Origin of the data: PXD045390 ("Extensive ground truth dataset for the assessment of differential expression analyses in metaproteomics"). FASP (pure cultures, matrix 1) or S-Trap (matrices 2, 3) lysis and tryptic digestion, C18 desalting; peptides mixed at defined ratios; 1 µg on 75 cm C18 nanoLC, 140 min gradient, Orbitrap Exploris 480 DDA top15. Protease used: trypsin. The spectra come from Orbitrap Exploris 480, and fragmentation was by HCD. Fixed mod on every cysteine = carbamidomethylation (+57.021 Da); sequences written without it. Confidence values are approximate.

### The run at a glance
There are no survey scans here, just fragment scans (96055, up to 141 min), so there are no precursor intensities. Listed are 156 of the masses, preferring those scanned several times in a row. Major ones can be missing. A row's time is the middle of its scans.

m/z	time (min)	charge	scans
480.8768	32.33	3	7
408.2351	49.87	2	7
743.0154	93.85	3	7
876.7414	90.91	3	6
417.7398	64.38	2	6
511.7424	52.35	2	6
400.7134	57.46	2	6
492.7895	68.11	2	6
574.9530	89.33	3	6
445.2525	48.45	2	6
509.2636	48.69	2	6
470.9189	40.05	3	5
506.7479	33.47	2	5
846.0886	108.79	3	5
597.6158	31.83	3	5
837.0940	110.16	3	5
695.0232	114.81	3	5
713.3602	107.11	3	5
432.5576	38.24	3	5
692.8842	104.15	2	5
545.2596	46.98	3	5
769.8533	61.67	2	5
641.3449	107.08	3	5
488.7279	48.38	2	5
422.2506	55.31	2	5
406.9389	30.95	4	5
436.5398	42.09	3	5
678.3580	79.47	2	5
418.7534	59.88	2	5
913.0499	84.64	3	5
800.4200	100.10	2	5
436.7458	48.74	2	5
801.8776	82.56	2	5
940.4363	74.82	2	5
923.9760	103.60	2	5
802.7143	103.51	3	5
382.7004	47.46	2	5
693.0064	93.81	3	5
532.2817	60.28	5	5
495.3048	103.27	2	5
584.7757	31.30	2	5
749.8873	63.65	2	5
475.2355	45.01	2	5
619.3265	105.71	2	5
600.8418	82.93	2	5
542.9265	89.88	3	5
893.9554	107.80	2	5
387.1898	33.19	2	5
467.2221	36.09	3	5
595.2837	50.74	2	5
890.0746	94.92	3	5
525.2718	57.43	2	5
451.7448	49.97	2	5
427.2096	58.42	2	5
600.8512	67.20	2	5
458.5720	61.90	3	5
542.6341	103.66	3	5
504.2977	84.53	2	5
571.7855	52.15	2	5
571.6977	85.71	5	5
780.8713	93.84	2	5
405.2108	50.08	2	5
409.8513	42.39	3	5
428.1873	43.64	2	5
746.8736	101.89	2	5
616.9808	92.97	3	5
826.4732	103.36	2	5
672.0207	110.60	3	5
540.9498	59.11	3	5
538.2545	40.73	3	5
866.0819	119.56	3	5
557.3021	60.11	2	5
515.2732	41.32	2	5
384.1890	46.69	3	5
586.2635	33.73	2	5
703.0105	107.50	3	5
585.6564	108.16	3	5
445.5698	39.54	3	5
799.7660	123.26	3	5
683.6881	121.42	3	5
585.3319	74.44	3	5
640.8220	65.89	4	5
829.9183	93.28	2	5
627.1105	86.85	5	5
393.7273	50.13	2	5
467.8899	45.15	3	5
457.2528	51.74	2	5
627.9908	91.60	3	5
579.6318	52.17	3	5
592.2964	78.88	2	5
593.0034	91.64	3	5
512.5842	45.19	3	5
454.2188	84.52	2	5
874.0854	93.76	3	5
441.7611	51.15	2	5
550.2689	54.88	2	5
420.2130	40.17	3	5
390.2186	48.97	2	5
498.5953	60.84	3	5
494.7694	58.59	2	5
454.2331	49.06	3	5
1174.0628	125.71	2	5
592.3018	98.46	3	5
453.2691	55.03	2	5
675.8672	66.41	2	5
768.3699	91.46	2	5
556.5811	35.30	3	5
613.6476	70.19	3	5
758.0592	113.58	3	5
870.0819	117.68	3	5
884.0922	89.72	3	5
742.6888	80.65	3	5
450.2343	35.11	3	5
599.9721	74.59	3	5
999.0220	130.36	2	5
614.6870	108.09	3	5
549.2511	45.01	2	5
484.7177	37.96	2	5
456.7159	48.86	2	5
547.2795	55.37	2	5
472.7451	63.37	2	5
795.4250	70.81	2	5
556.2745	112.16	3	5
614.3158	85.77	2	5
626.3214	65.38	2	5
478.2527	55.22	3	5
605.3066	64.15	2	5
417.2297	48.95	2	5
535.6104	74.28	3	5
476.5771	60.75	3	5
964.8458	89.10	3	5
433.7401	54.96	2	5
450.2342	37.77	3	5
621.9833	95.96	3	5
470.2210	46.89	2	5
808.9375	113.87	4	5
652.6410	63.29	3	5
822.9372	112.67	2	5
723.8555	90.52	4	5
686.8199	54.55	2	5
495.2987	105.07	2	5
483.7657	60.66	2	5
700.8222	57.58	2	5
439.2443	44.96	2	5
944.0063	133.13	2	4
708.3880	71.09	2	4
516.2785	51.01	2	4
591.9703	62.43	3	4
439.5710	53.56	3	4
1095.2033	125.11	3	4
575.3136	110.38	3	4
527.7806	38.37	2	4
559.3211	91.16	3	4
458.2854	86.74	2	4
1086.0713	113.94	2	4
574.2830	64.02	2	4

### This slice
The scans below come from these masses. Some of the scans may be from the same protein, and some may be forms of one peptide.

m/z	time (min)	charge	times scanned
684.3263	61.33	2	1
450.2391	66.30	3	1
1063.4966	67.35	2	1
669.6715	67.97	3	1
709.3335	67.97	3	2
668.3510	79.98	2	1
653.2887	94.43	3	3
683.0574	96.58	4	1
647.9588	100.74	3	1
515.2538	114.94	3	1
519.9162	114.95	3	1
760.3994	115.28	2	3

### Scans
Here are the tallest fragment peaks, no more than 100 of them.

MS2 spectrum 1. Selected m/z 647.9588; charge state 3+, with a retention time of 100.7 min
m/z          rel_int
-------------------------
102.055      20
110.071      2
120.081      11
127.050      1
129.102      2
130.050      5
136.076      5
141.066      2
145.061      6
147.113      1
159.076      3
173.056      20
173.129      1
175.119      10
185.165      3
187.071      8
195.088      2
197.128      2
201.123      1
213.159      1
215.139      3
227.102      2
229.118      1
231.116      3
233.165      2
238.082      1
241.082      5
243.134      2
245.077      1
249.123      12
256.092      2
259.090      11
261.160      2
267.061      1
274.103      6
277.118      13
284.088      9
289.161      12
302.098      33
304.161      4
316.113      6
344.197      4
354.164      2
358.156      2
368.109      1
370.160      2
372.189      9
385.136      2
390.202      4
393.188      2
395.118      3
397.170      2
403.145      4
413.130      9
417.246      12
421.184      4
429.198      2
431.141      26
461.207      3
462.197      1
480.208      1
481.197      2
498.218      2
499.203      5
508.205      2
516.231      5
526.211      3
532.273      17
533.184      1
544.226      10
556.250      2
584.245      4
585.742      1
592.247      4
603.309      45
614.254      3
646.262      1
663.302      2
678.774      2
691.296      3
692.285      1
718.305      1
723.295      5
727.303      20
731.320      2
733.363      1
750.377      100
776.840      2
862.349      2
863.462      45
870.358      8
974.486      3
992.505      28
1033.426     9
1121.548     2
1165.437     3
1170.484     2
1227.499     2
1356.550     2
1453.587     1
Best candidate: EFIVPEGHYFMMGDNR (0.99)
Annotated peaks: 102.055 [a1], 110.071 [immonium H], 120.081 [immonium F], 136.076 [immonium Y], 175.119 [y1], 249.123 [a2], 277.118 [b2], 289.161 [y2], 372.189 [b3-H2O], 390.202 [b3], 421.184 [internal PEGH], 461.207 [y4], 508.205 [y8-H2O++], 584.245 [internal PEGHY], 585.742 [y9++], 592.247 [y5], 614.254 [y10++], 678.774 [y11++], 718.305 [y12-H2O++], 723.295 [y6], 727.303 [y12++], 776.840 [y13++], 870.358 [y7], 1033.426 [y8], 1170.484 [y9], 1227.499 [y10], 1356.550 [y11], 1453.587 [y12]
Probable second peptide in the scan: DGEELFADIER, 2+, precursor 647.30. Ions: 173.056 [b2], 302.098 [b3], 304.161 [y2], 417.246 [y3], 431.141 [b4], 532.273 [y4], 544.226 [b5], 603.309 [y5], 691.296 [b6], 750.377 [y6], 863.462 [y7], 992.505 [y8], 1121.548 [y9]

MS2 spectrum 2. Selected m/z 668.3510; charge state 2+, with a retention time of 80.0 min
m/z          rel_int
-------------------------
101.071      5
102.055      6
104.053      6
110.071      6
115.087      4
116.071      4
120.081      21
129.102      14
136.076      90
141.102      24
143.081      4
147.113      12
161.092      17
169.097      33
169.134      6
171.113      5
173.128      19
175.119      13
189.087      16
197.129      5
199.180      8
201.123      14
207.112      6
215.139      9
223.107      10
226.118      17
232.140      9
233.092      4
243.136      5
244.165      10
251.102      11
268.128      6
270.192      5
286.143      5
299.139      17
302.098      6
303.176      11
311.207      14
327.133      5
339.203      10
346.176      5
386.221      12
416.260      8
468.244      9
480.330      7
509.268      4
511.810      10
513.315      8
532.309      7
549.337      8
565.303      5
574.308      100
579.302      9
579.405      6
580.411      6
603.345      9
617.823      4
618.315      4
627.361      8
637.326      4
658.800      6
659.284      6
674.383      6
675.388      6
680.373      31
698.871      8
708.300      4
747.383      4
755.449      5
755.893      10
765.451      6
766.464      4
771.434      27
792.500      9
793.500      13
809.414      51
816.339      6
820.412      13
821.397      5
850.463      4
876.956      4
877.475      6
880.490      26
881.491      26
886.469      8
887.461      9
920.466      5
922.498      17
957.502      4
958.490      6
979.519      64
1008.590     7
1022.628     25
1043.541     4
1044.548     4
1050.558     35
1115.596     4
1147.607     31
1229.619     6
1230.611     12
Best candidate: TSPAGLETYIAGR (0.99)
Annotated peaks: 102.055 [immonium E], 136.076 [immonium Y], 141.102 [internal PA-CO], 161.092 [a2], 169.097 [internal PA], 171.113 [internal GL], 175.119 [y1], 189.087 [b2], 215.139 [internal LE-CO], 226.118 [internal PAG], 232.140 [y2], 243.136 [internal LE], 268.128 [b3-H2O], 286.143 [b3], 303.176 [y3], 339.203 [internal PAGL], 416.260 [y4], 468.244 [internal PAGLE], 509.268 [b6-H2O], 565.303 [y11-H2O++], 574.308 [y11++], 617.823 [y12++], 680.373 [y6], 809.414 [y7], 922.498 [y8], 979.519 [y9], 1050.558 [y10], 1147.607 [y11]
Probable second peptide in the scan: RIPIVADDYADPAAGTGAVK, 3+, precursor 667.35. Ions: 147.113 [y1], 270.192 [b2], 480.330 [b4], 532.309 [y6], 603.345 [y7], 674.383 [y8], 771.434 [y9], 880.490 [b8], 957.502 [y11], 1229.619 [b11]

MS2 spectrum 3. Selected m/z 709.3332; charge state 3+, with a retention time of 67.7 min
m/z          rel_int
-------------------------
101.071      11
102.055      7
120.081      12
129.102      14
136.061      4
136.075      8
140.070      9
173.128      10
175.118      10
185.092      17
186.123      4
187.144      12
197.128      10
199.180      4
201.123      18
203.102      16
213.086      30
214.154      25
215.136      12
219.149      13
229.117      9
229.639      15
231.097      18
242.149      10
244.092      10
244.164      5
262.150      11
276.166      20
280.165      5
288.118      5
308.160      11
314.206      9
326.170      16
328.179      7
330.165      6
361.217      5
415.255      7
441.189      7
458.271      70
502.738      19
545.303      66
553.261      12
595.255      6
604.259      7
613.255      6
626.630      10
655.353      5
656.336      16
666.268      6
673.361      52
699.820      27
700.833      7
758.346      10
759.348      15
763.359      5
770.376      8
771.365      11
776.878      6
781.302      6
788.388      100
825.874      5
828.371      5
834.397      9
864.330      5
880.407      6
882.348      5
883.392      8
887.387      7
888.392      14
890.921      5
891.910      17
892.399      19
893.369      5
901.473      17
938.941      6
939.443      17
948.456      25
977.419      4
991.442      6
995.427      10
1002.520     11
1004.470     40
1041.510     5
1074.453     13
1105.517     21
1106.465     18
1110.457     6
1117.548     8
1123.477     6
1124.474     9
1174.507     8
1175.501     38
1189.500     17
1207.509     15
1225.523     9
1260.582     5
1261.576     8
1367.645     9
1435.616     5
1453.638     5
Best candidate: ETLDDGKSYDTLDQSPVSR (0.99)
Annotated peaks: 101.071 [immonium Q], 102.055 [a1], 136.075 [immonium Y], 175.118 [y1], 185.092 [internal SP], 186.123 [internal GK], 187.144 [internal TL-CO], 197.128 [internal PV], 203.102 [a2], 213.086 [b2-H2O], 215.136 [internal TL], 229.117 [internal LD], 229.639 [y4++], 231.097 [b2], 244.092 [internal DQ], 262.150 [y2], 326.170 [b3-H2O], 328.179 [y6-H2O++], 330.165 [internal TLD], 361.217 [y3], 458.271 [y4], 545.303 [y5], 604.259 [b11-H2O++], 655.353 [y6-H2O], 656.336 [y6-NH3], 673.361 [y6], 759.348 [b7], 770.376 [y7-H2O], 771.365 [y7-NH3], 776.878 [y14++], 788.388 [y7], 828.371 [b8-H2O], 834.397 [y15++], 883.392 [b16++], 891.910 [y16++], 901.473 [y8], 939.443 [y17-H2O++], 948.456 [y17++], 991.442 [b9-H2O], 1002.520 [y9], 1106.465 [b10-H2O], 1117.548 [y10], 1124.474 [b10], 1207.509 [b11-H2O], 1225.523 [b11], 1367.645 [y12], 1435.616 [b13-H2O], 1453.638 [b13]
Probable second peptide in the scan: SLITPEM(+15.99)QAAVDK, 2+, precursor 709.86. Ions: 201.123 [b2], 314.206 [b3], 415.255 [b4], 1004.470 [y9], 1105.517 [y10]

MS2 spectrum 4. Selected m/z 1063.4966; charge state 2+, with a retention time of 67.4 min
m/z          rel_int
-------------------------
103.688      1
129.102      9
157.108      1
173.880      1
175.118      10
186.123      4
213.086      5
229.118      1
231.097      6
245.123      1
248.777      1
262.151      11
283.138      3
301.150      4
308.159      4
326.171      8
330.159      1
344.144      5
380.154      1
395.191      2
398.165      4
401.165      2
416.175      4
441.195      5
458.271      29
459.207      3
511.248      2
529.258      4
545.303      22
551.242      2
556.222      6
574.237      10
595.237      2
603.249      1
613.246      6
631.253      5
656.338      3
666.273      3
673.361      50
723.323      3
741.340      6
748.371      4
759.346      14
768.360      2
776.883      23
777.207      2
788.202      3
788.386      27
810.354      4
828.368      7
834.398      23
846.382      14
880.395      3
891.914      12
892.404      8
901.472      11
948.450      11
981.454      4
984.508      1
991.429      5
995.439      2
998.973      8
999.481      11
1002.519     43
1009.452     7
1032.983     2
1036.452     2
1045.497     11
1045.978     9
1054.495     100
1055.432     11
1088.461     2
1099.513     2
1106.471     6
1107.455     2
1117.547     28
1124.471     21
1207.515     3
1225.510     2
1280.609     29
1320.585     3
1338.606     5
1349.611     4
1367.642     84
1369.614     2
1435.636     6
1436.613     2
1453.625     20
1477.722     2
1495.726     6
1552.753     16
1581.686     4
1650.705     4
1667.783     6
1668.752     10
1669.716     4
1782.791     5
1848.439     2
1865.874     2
Same neutral mass as scan 3, at another charge and at about the same time. Shared peaks include that scan's y8, y9, y10, y12, y14++, y15++, y16++ and y17++.
Best candidate: ETLDDGKSYDTLDQSPVSR (0.99)
Annotated peaks: 157.108 [y1-H2O], 175.118 [y1], 186.123 [internal GK], 213.086 [b2-H2O], 229.118 [internal LD], 231.097 [b2], 245.123 [y2-NH3], 262.151 [y2], 301.150 [internal DGK], 326.171 [b3-H2O], 344.144 [internal LDD], 401.165 [internal LDDG], 416.175 [internal DDGK], 441.195 [b4-H2O], 458.271 [y4], 459.207 [b4], 545.303 [y5], 556.222 [b5-H2O], 574.237 [b5], 613.246 [b6-H2O], 631.253 [b6], 656.338 [y6-NH3], 673.361 [y6], 741.340 [b7-H2O], 748.371 [y13++], 759.346 [b7], 776.883 [y14++], 788.386 [y7], 828.368 [b8-H2O], 834.398 [y15++], 846.382 [b8], 891.914 [y16++], 901.472 [y8], 948.450 [y17++], 981.454 [a9], 984.508 [y9-H2O], 991.429 [b9-H2O], 998.973 [y18++], 999.481 [y18++ isotope], 1002.519 [y9], 1009.452 [b9], 1054.495 [prec-H2O++], 1106.471 [b10-H2O], 1107.455 [b10-NH3], 1117.547 [y10], 1124.471 [b10], 1207.515 [b11-H2O], 1225.510 [b11], 1280.609 [y11], 1320.585 [b12-H2O], 1338.606 [b12], 1367.642 [y12], 1436.613 [b13-NH3], 1453.625 [b13], 1477.722 [y13-H2O], 1495.726 [y13], 1552.753 [y14], 1581.686 [b14], 1650.705 [b15-H2O], 1667.783 [y15]

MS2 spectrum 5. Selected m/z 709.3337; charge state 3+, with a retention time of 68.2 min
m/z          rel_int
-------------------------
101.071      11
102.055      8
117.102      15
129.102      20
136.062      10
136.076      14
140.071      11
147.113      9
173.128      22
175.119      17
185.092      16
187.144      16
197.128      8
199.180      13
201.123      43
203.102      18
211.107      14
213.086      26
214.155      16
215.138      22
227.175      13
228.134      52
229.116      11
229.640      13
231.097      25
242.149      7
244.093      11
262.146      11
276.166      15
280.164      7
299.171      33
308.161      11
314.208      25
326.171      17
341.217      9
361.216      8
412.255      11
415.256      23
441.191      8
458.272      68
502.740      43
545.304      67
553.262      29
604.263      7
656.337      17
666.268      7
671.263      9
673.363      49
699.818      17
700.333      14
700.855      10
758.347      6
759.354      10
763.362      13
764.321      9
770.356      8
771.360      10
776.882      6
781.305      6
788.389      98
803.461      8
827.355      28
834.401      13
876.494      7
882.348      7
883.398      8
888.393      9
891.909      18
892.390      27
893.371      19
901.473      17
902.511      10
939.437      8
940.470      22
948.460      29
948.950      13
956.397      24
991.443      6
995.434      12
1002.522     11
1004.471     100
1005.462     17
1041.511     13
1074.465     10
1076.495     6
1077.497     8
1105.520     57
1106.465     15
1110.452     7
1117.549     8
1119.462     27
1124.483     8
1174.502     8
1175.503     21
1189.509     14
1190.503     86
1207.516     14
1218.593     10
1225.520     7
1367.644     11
The same neutral mass as scan 4, at another charge. The peaks in common include scan 4's y8, y9, y10, y12, y14++, y15++, y16++ and y17++.
Best candidate: ETLDDGKSYDTLDQSPVSR (0.99)
Annotated peaks: 101.071 [immonium Q], 102.055 [a1], 136.076 [immonium Y], 175.119 [y1], 203.102 [a2], 213.086 [b2-H2O], 229.640 [y4++], 231.097 [b2], 326.171 [b3-H2O], 361.216 [y3], 458.272 [y4], 545.304 [y5], 604.263 [b11-H2O++], 656.337 [y6-NH3], 673.363 [y6], 759.354 [b7], 771.360 [y7-NH3], 776.882 [y14++], 788.389 [y7], 834.401 [y15++], 883.398 [b16++], 891.909 [y16++], 901.473 [y8], 948.460 [y17++], 991.443 [b9-H2O], 1002.522 [y9], 1106.465 [b10-H2O], 1117.549 [y10], 1124.483 [b10], 1207.516 [b11-H2O], 1225.520 [b11], 1367.644 [y12]
Probable second peptide in the scan: SLITPEM(+15.99)QAAVDK, 2+, precursor 709.86. Ions: 147.113 [y1], 201.123 [b2], 314.208 [b3], 415.256 [b4], 1004.471 [y9], 1105.520 [y10]

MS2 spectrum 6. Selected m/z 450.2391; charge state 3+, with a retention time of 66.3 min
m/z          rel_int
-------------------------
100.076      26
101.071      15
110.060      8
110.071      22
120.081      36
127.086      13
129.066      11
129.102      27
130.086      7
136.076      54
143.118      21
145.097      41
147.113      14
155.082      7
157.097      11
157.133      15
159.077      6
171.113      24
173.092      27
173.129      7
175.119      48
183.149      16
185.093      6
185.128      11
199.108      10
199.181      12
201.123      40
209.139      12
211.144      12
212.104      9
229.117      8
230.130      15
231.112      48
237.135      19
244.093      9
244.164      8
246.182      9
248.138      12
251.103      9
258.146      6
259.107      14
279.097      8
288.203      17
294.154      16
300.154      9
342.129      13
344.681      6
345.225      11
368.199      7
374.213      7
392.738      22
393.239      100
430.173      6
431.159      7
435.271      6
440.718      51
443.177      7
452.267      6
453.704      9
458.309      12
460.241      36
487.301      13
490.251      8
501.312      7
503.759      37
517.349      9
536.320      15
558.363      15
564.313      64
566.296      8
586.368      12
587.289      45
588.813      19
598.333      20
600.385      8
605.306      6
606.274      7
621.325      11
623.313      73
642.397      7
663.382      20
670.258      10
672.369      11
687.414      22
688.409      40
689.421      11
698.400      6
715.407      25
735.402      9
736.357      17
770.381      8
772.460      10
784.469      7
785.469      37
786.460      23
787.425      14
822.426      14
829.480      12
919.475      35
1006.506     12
Best candidate: ATGLSPSHYFIR (0.99)
Annotated peaks: 110.071 [immonium H], 120.081 [immonium F], 136.076 [immonium Y], 145.097 [a2], 155.082 [b2-H2O], 173.092 [b2], 175.119 [y1], 212.104 [b3-H2O], 258.146 [internal GLS], 288.203 [y2], 368.199 [y5++], 435.271 [y3], 460.241 [y7++], 503.759 [y8++], 588.813 [y10++], 598.333 [y4], 735.402 [y5], 822.426 [y6], 919.475 [y7], 1006.506 [y8]
Probable second peptide in the scan: LPTQIGLR, 2+, precursor 449.28. Ions: 211.144 [b2], 345.225 [y3], 458.309 [y4], 586.368 [y5], 687.414 [y6], 784.469 [y7]

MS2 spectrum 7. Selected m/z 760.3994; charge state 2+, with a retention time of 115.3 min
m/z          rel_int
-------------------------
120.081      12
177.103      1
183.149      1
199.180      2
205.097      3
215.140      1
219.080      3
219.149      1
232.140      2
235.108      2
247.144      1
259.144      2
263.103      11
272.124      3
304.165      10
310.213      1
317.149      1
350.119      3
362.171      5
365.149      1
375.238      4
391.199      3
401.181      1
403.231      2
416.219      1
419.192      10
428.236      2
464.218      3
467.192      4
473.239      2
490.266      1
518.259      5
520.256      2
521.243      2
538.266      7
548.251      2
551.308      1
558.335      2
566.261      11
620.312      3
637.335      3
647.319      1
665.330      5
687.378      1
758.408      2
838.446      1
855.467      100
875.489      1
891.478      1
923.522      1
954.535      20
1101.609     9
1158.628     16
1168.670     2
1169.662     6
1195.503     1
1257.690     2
Best candidate: FDVGFVPAENLVGR (0.99)
Annotated peaks: 120.081 [immonium F], 177.103 [internal GF-CO], 205.097 [internal GF], 219.149 [internal FV-CO], 232.140 [y2], 235.108 [a2], 247.144 [internal FV], 263.103 [b2], 272.124 [internal DVG], 304.165 [internal VGF], 362.171 [b3], 391.199 [a4], 401.181 [b4-H2O], 403.231 [internal VGFV], 419.192 [b4], 428.236 [y8++], 538.266 [a5], 548.251 [b5-H2O], 551.308 [y10++], 558.335 [y5], 566.261 [b5], 637.335 [a6], 647.319 [b6-H2O], 665.330 [b6], 687.378 [y6], 758.408 [y7], 838.446 [y8-NH3], 855.467 [y8], 954.535 [y9], 1101.609 [y10], 1158.628 [y11], 1257.690 [y12]

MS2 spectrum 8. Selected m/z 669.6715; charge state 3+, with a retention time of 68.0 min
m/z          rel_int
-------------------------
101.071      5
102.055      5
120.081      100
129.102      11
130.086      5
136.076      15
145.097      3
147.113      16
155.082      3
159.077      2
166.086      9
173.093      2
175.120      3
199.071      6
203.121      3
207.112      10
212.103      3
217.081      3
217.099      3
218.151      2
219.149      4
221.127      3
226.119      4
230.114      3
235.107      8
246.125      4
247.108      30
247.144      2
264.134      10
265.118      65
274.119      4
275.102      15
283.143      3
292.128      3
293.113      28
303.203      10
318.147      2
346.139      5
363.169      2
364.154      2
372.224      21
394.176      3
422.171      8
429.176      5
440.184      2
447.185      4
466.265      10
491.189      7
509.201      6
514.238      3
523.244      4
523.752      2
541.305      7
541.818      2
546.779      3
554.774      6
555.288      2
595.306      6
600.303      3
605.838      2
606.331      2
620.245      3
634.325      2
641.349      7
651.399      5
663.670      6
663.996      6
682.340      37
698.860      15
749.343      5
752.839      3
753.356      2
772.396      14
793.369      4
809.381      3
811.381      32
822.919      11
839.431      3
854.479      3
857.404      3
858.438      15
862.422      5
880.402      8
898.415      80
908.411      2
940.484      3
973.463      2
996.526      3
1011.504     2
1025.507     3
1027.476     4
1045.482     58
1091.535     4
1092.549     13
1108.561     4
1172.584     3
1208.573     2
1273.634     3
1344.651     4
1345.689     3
Best candidate: QYATFDAEARPSNALPGAK (0.99)
Annotated peaks: 101.071 [a1], 102.055 [immonium E], 120.081 [immonium F], 129.102 [y1-H2O], 130.086 [y1-NH3], 136.076 [immonium Y], 147.113 [y1], 218.151 [y2], 226.119 [internal PGA], 264.134 [a2], 274.119 [b2-H2O], 275.102 [b2-NH3], 292.128 [b2], 346.139 [b3-NH3], 363.169 [b3], 372.224 [y4], 447.185 [b4-NH3], 541.305 [y11++], 605.838 [y12++], 641.349 [y13++], 663.670 [prec-H2O+++], 663.996 [prec-NH3+++], 698.860 [y14++], 752.839 [b14-H2O++], 772.396 [y15++], 809.381 [b15-H2O++], 822.919 [y16++], 854.479 [y9], 858.438 [y17++]
Probable second peptide in the scan: EYFSESEYGVK, 2+, precursor 669.30. Ions: 293.113 [b2], 303.203 [y3], 440.184 [b3], 466.265 [y4], 595.306 [y5], 682.340 [y6], 811.381 [y7], 898.415 [y8], 1045.482 [y9]

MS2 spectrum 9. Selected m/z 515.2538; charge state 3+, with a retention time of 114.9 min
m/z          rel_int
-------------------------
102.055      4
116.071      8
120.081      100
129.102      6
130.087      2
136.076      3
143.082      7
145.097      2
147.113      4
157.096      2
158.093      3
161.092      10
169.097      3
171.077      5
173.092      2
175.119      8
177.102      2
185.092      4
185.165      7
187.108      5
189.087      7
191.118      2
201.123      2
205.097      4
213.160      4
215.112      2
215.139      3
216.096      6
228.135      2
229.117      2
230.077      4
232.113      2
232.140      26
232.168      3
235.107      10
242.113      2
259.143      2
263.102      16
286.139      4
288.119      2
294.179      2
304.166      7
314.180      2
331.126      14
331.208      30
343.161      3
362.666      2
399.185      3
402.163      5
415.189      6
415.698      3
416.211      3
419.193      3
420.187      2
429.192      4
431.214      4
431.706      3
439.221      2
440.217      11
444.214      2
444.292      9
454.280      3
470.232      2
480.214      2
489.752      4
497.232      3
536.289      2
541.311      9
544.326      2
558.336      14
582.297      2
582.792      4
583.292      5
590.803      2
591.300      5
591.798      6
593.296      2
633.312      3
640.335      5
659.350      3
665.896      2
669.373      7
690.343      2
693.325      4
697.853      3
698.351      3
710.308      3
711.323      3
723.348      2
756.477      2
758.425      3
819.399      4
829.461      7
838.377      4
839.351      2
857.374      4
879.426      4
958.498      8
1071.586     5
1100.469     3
Best candidate: none found

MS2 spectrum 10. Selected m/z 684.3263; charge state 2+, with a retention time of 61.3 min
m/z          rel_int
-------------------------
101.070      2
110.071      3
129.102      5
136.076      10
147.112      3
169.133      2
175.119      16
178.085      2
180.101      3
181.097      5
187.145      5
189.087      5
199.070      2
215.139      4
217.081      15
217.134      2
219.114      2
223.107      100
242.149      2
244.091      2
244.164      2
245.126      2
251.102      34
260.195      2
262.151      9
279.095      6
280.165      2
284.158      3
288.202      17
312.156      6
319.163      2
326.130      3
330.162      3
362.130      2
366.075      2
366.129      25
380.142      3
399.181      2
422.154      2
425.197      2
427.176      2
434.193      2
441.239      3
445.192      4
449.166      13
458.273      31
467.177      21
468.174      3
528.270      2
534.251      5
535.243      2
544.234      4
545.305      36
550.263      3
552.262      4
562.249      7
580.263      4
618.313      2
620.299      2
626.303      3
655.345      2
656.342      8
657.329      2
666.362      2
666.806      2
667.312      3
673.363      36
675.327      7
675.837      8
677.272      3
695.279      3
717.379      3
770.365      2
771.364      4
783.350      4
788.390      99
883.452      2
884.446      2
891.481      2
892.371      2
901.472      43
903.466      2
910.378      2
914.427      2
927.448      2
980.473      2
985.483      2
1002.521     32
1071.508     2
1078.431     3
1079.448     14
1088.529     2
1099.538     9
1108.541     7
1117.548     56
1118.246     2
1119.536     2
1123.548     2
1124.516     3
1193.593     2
Compared with scan 3, the neutral mass is about 758.34 Da lighter. Recurring here: that scan's y2, y4, y5, y6, y7, y8, y9 and y10. Moved by the same mass: that scan's b10 to 366.129 (b3 here), b11 to 467.177 (b4 here).
Best candidate: SYDTLDQSPVSR (0.99)
Annotated peaks: 101.070 [immonium Q], 136.076 [immonium Y], 175.119 [y1], 187.145 [internal TL-CO], 189.087 [internal DT-CO], 199.070 [internal DT-H2O], 215.139 [internal TL], 217.081 [internal DT], 223.107 [a2], 244.091 [internal DQ], 245.126 [y2-NH3], 251.102 [b2], 262.151 [y2], 279.095 [internal YD], 284.158 [internal SPV], 366.129 [b3], 380.142 [internal YDT], 445.192 [internal DTLD], 449.166 [b4-H2O], 458.273 [y4], 467.177 [b4], 545.305 [y5], 552.262 [a5], 562.249 [b5-H2O], 580.263 [b5], 656.342 [y6-NH3], 673.363 [y6], 675.327 [prec-H2O++], 677.272 [b6-H2O], 771.364 [y7-NH3], 788.390 [y7], 884.446 [y8-NH3], 892.371 [b8-H2O], 901.472 [y8], 910.378 [b8], 1002.521 [y9], 1099.538 [y10-H2O], 1117.548 [y10]

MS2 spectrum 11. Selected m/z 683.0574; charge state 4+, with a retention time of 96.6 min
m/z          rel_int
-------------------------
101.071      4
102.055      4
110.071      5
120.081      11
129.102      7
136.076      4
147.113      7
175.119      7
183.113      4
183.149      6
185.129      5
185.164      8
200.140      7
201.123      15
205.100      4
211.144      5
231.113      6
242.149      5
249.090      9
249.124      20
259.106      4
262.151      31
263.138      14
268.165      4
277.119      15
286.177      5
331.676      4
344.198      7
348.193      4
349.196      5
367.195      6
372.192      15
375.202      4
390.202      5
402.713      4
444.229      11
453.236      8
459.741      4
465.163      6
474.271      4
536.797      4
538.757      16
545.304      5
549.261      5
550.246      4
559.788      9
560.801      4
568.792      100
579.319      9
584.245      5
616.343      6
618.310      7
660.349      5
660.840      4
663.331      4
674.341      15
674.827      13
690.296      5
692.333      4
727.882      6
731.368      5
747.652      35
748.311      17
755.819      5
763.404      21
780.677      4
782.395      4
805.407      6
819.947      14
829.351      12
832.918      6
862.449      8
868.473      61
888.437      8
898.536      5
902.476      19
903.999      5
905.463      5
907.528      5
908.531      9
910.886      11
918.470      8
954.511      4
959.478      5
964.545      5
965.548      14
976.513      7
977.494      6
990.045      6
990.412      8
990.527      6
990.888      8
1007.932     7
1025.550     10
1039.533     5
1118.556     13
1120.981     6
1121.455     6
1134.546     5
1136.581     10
Compared with scan 1, the neutral mass is about 787.35 Da heavier. The peaks in common include scan 1's b2, b3 and y1. Moved by the same mass, divided by the ion's charge: scan 1's y10++ to 1007.932 (y17++ here), y12++ to 1120.981 (y19++ here).
Best candidate: EFIVPEGHYFMMGDNRDNSLDSR (0.99)
Annotated peaks: 102.055 [a1], 110.071 [immonium H], 120.081 [immonium F], 136.076 [immonium Y], 175.119 [y1], 249.124 [a2], 259.106 [b2-H2O], 262.151 [y2], 277.119 [b2], 372.192 [b3-H2O], 390.202 [b3], 538.757 [y9++], 584.245 [internal PEGHY], 690.296 [y12++], 747.652 [y19+++], 755.819 [y13++], 780.677 [y20+++], 829.351 [y14++], 910.886 [y15++], 1007.932 [y17++], 1120.981 [y19++]
Probable second peptide in the scan: QVAMHIAATAPLAIRPEEVDAAVAER, 4+, precursor 683.11. Ions: 545.304 [y5], 616.343 [y6], 731.368 [y7], 959.478 [y9]

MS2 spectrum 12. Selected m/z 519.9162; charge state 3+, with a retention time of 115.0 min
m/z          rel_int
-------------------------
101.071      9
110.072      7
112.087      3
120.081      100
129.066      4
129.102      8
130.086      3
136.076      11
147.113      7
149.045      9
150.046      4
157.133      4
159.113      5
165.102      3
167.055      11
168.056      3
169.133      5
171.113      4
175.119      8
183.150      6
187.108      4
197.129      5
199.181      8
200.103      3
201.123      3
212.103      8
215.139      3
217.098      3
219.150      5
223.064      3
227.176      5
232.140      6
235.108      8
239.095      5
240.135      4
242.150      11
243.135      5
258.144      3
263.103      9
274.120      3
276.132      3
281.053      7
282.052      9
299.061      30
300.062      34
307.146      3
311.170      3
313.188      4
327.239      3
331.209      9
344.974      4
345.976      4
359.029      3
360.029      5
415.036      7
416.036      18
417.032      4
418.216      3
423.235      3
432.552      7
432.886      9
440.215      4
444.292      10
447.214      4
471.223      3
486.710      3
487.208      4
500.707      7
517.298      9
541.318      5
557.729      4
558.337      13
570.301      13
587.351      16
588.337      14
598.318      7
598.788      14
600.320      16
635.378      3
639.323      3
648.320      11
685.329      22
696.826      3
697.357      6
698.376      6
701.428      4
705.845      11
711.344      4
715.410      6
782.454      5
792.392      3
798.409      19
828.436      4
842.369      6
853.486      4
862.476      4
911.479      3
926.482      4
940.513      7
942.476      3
Compared with scan 7, this peptide measures about 37.94 Da heavier. Shared peaks include that scan's b2, y2 and y5. Moved by the same mass, divided by the ion's charge: scan 7's y8++ to 447.214.
Best candidate: FDVGFVPAENLVGR with a calcium ion in place of two protons (+37.947 Da) (unlocalised) (0.90)
Annotated peaks: 112.087 [immonium R-NH3], 120.081 [immonium F], 175.119 [y1], 232.140 [y2], 235.108 [a2], 263.103 [b2], 331.209 [y3], 432.552 [y12+++], 432.886 [y12+++ isotope], 444.292 [y4], 447.214 [y8++], 558.337 [y5], 598.788 [y11++], 639.323 [y12-H2O++], 648.320 [y12++], 696.826 [y13-H2O++], 705.845 [y13++]

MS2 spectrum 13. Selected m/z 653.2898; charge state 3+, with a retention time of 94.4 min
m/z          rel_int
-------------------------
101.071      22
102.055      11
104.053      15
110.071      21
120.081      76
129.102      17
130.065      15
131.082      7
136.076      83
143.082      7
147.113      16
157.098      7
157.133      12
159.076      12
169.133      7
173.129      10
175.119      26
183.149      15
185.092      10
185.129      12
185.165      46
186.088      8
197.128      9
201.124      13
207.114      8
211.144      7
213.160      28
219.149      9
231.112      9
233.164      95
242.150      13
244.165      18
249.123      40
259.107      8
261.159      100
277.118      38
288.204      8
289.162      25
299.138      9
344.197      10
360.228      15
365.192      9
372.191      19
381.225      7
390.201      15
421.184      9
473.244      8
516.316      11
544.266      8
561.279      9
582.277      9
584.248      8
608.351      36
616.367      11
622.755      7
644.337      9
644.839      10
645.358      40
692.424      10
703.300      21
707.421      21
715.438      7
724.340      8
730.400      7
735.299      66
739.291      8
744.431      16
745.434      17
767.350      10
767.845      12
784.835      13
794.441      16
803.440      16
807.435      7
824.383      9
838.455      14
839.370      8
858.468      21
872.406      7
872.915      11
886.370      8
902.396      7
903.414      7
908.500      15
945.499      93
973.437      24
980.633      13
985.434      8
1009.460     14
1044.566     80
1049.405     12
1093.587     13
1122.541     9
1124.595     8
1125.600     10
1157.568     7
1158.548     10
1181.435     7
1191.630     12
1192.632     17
Compared with scan 1, this peptide measures about 15.99 Da heavier. The peaks in common include scan 1's b2, b3, y1 and y2. Shifted by that mass, divided by the ion's charge: that scan's y6 to 739.291, y7 to 886.370, y8 to 1049.405, y12++ to 735.299, y13++ to 784.835.
Best candidate: EFIVPEGHYFM(+15.99)MGDNR (0.55); or EFIVPEGHYFMM(+15.99)GDNR (0.40)
These differ only in where the modification sits.
Annotated peaks, assuming the first: 102.055 [a1], 104.053 [immonium M], 110.071 [immonium H], 120.081 [immonium F], 136.076 [immonium Y], 175.119 [y1], 231.112 [y4++], 249.123 [a2], 259.107 [b2-H2O], 277.118 [b2], 289.162 [y2], 372.191 [b3-H2O], 390.201 [b3], 421.184 [internal PEGH], 584.248 [internal PEGHY], 703.300 [y12-CH4SO++], 735.299 [y12++], 739.291 [y6], 784.835 [y13++], 886.370 [y7], 1049.405 [y8]
Probable second peptide in the scan: IFVSNVEEVIR, 2+, precursor 652.86. Ions: 261.159 [b2], 288.204 [y2], 360.228 [b3], 516.316 [y4], 645.358 [y5], 744.431 [y6], 858.468 [y7], 945.499 [y8], 1044.566 [y9], 1191.630 [y10]

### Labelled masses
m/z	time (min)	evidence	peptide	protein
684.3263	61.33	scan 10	SYDTLDQSPVSR	sipS
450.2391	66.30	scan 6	ATGLSPSHYFIR	AraC family transcriptional regulator (Q1MHV0)
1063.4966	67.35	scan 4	ETLDDGKSYDTLDQSPVSR	sipS
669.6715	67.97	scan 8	QYATFDAEARPSNALPGAK	AraC family transcriptional regulator (Q1MHV0)
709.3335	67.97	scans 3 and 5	ETLDDGKSYDTLDQSPVSR	sipS
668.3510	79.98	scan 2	TSPAGLETYIAGR	AraC family transcriptional regulator (Q1MHV0)
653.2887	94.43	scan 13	EFIVPEGHYFM(+15.99)MGDNR (site uncertain)	sipS
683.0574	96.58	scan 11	EFIVPEGHYFMMGDNRDNSLDSR	sipS
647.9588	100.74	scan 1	EFIVPEGHYFMMGDNR	sipS
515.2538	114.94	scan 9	unknown	-
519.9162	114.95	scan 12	FDVGFVPAENLVGR with a calcium ion in place of two protons (+37.947 Da) (unlocalised)	sipS
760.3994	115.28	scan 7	FDVGFVPAENLVGR	sipS

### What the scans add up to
- Scans 1, 3, 4, 5, 7, 10, 11, 12 and 13: 5 peptides of Signal peptidase I (sipS, Q1MJ55, Rhizobium johnstonii). These scans cover residues 153-171 and 177-213 of its 247 residues.
- Scans 2, 6 and 8: 3 peptides of AraC family transcriptional regulator (RL1967, Q1MHV0, Rhizobium johnstonii). These scans cover residues 48-60, 223-241 and 280-291 of its 341 residues.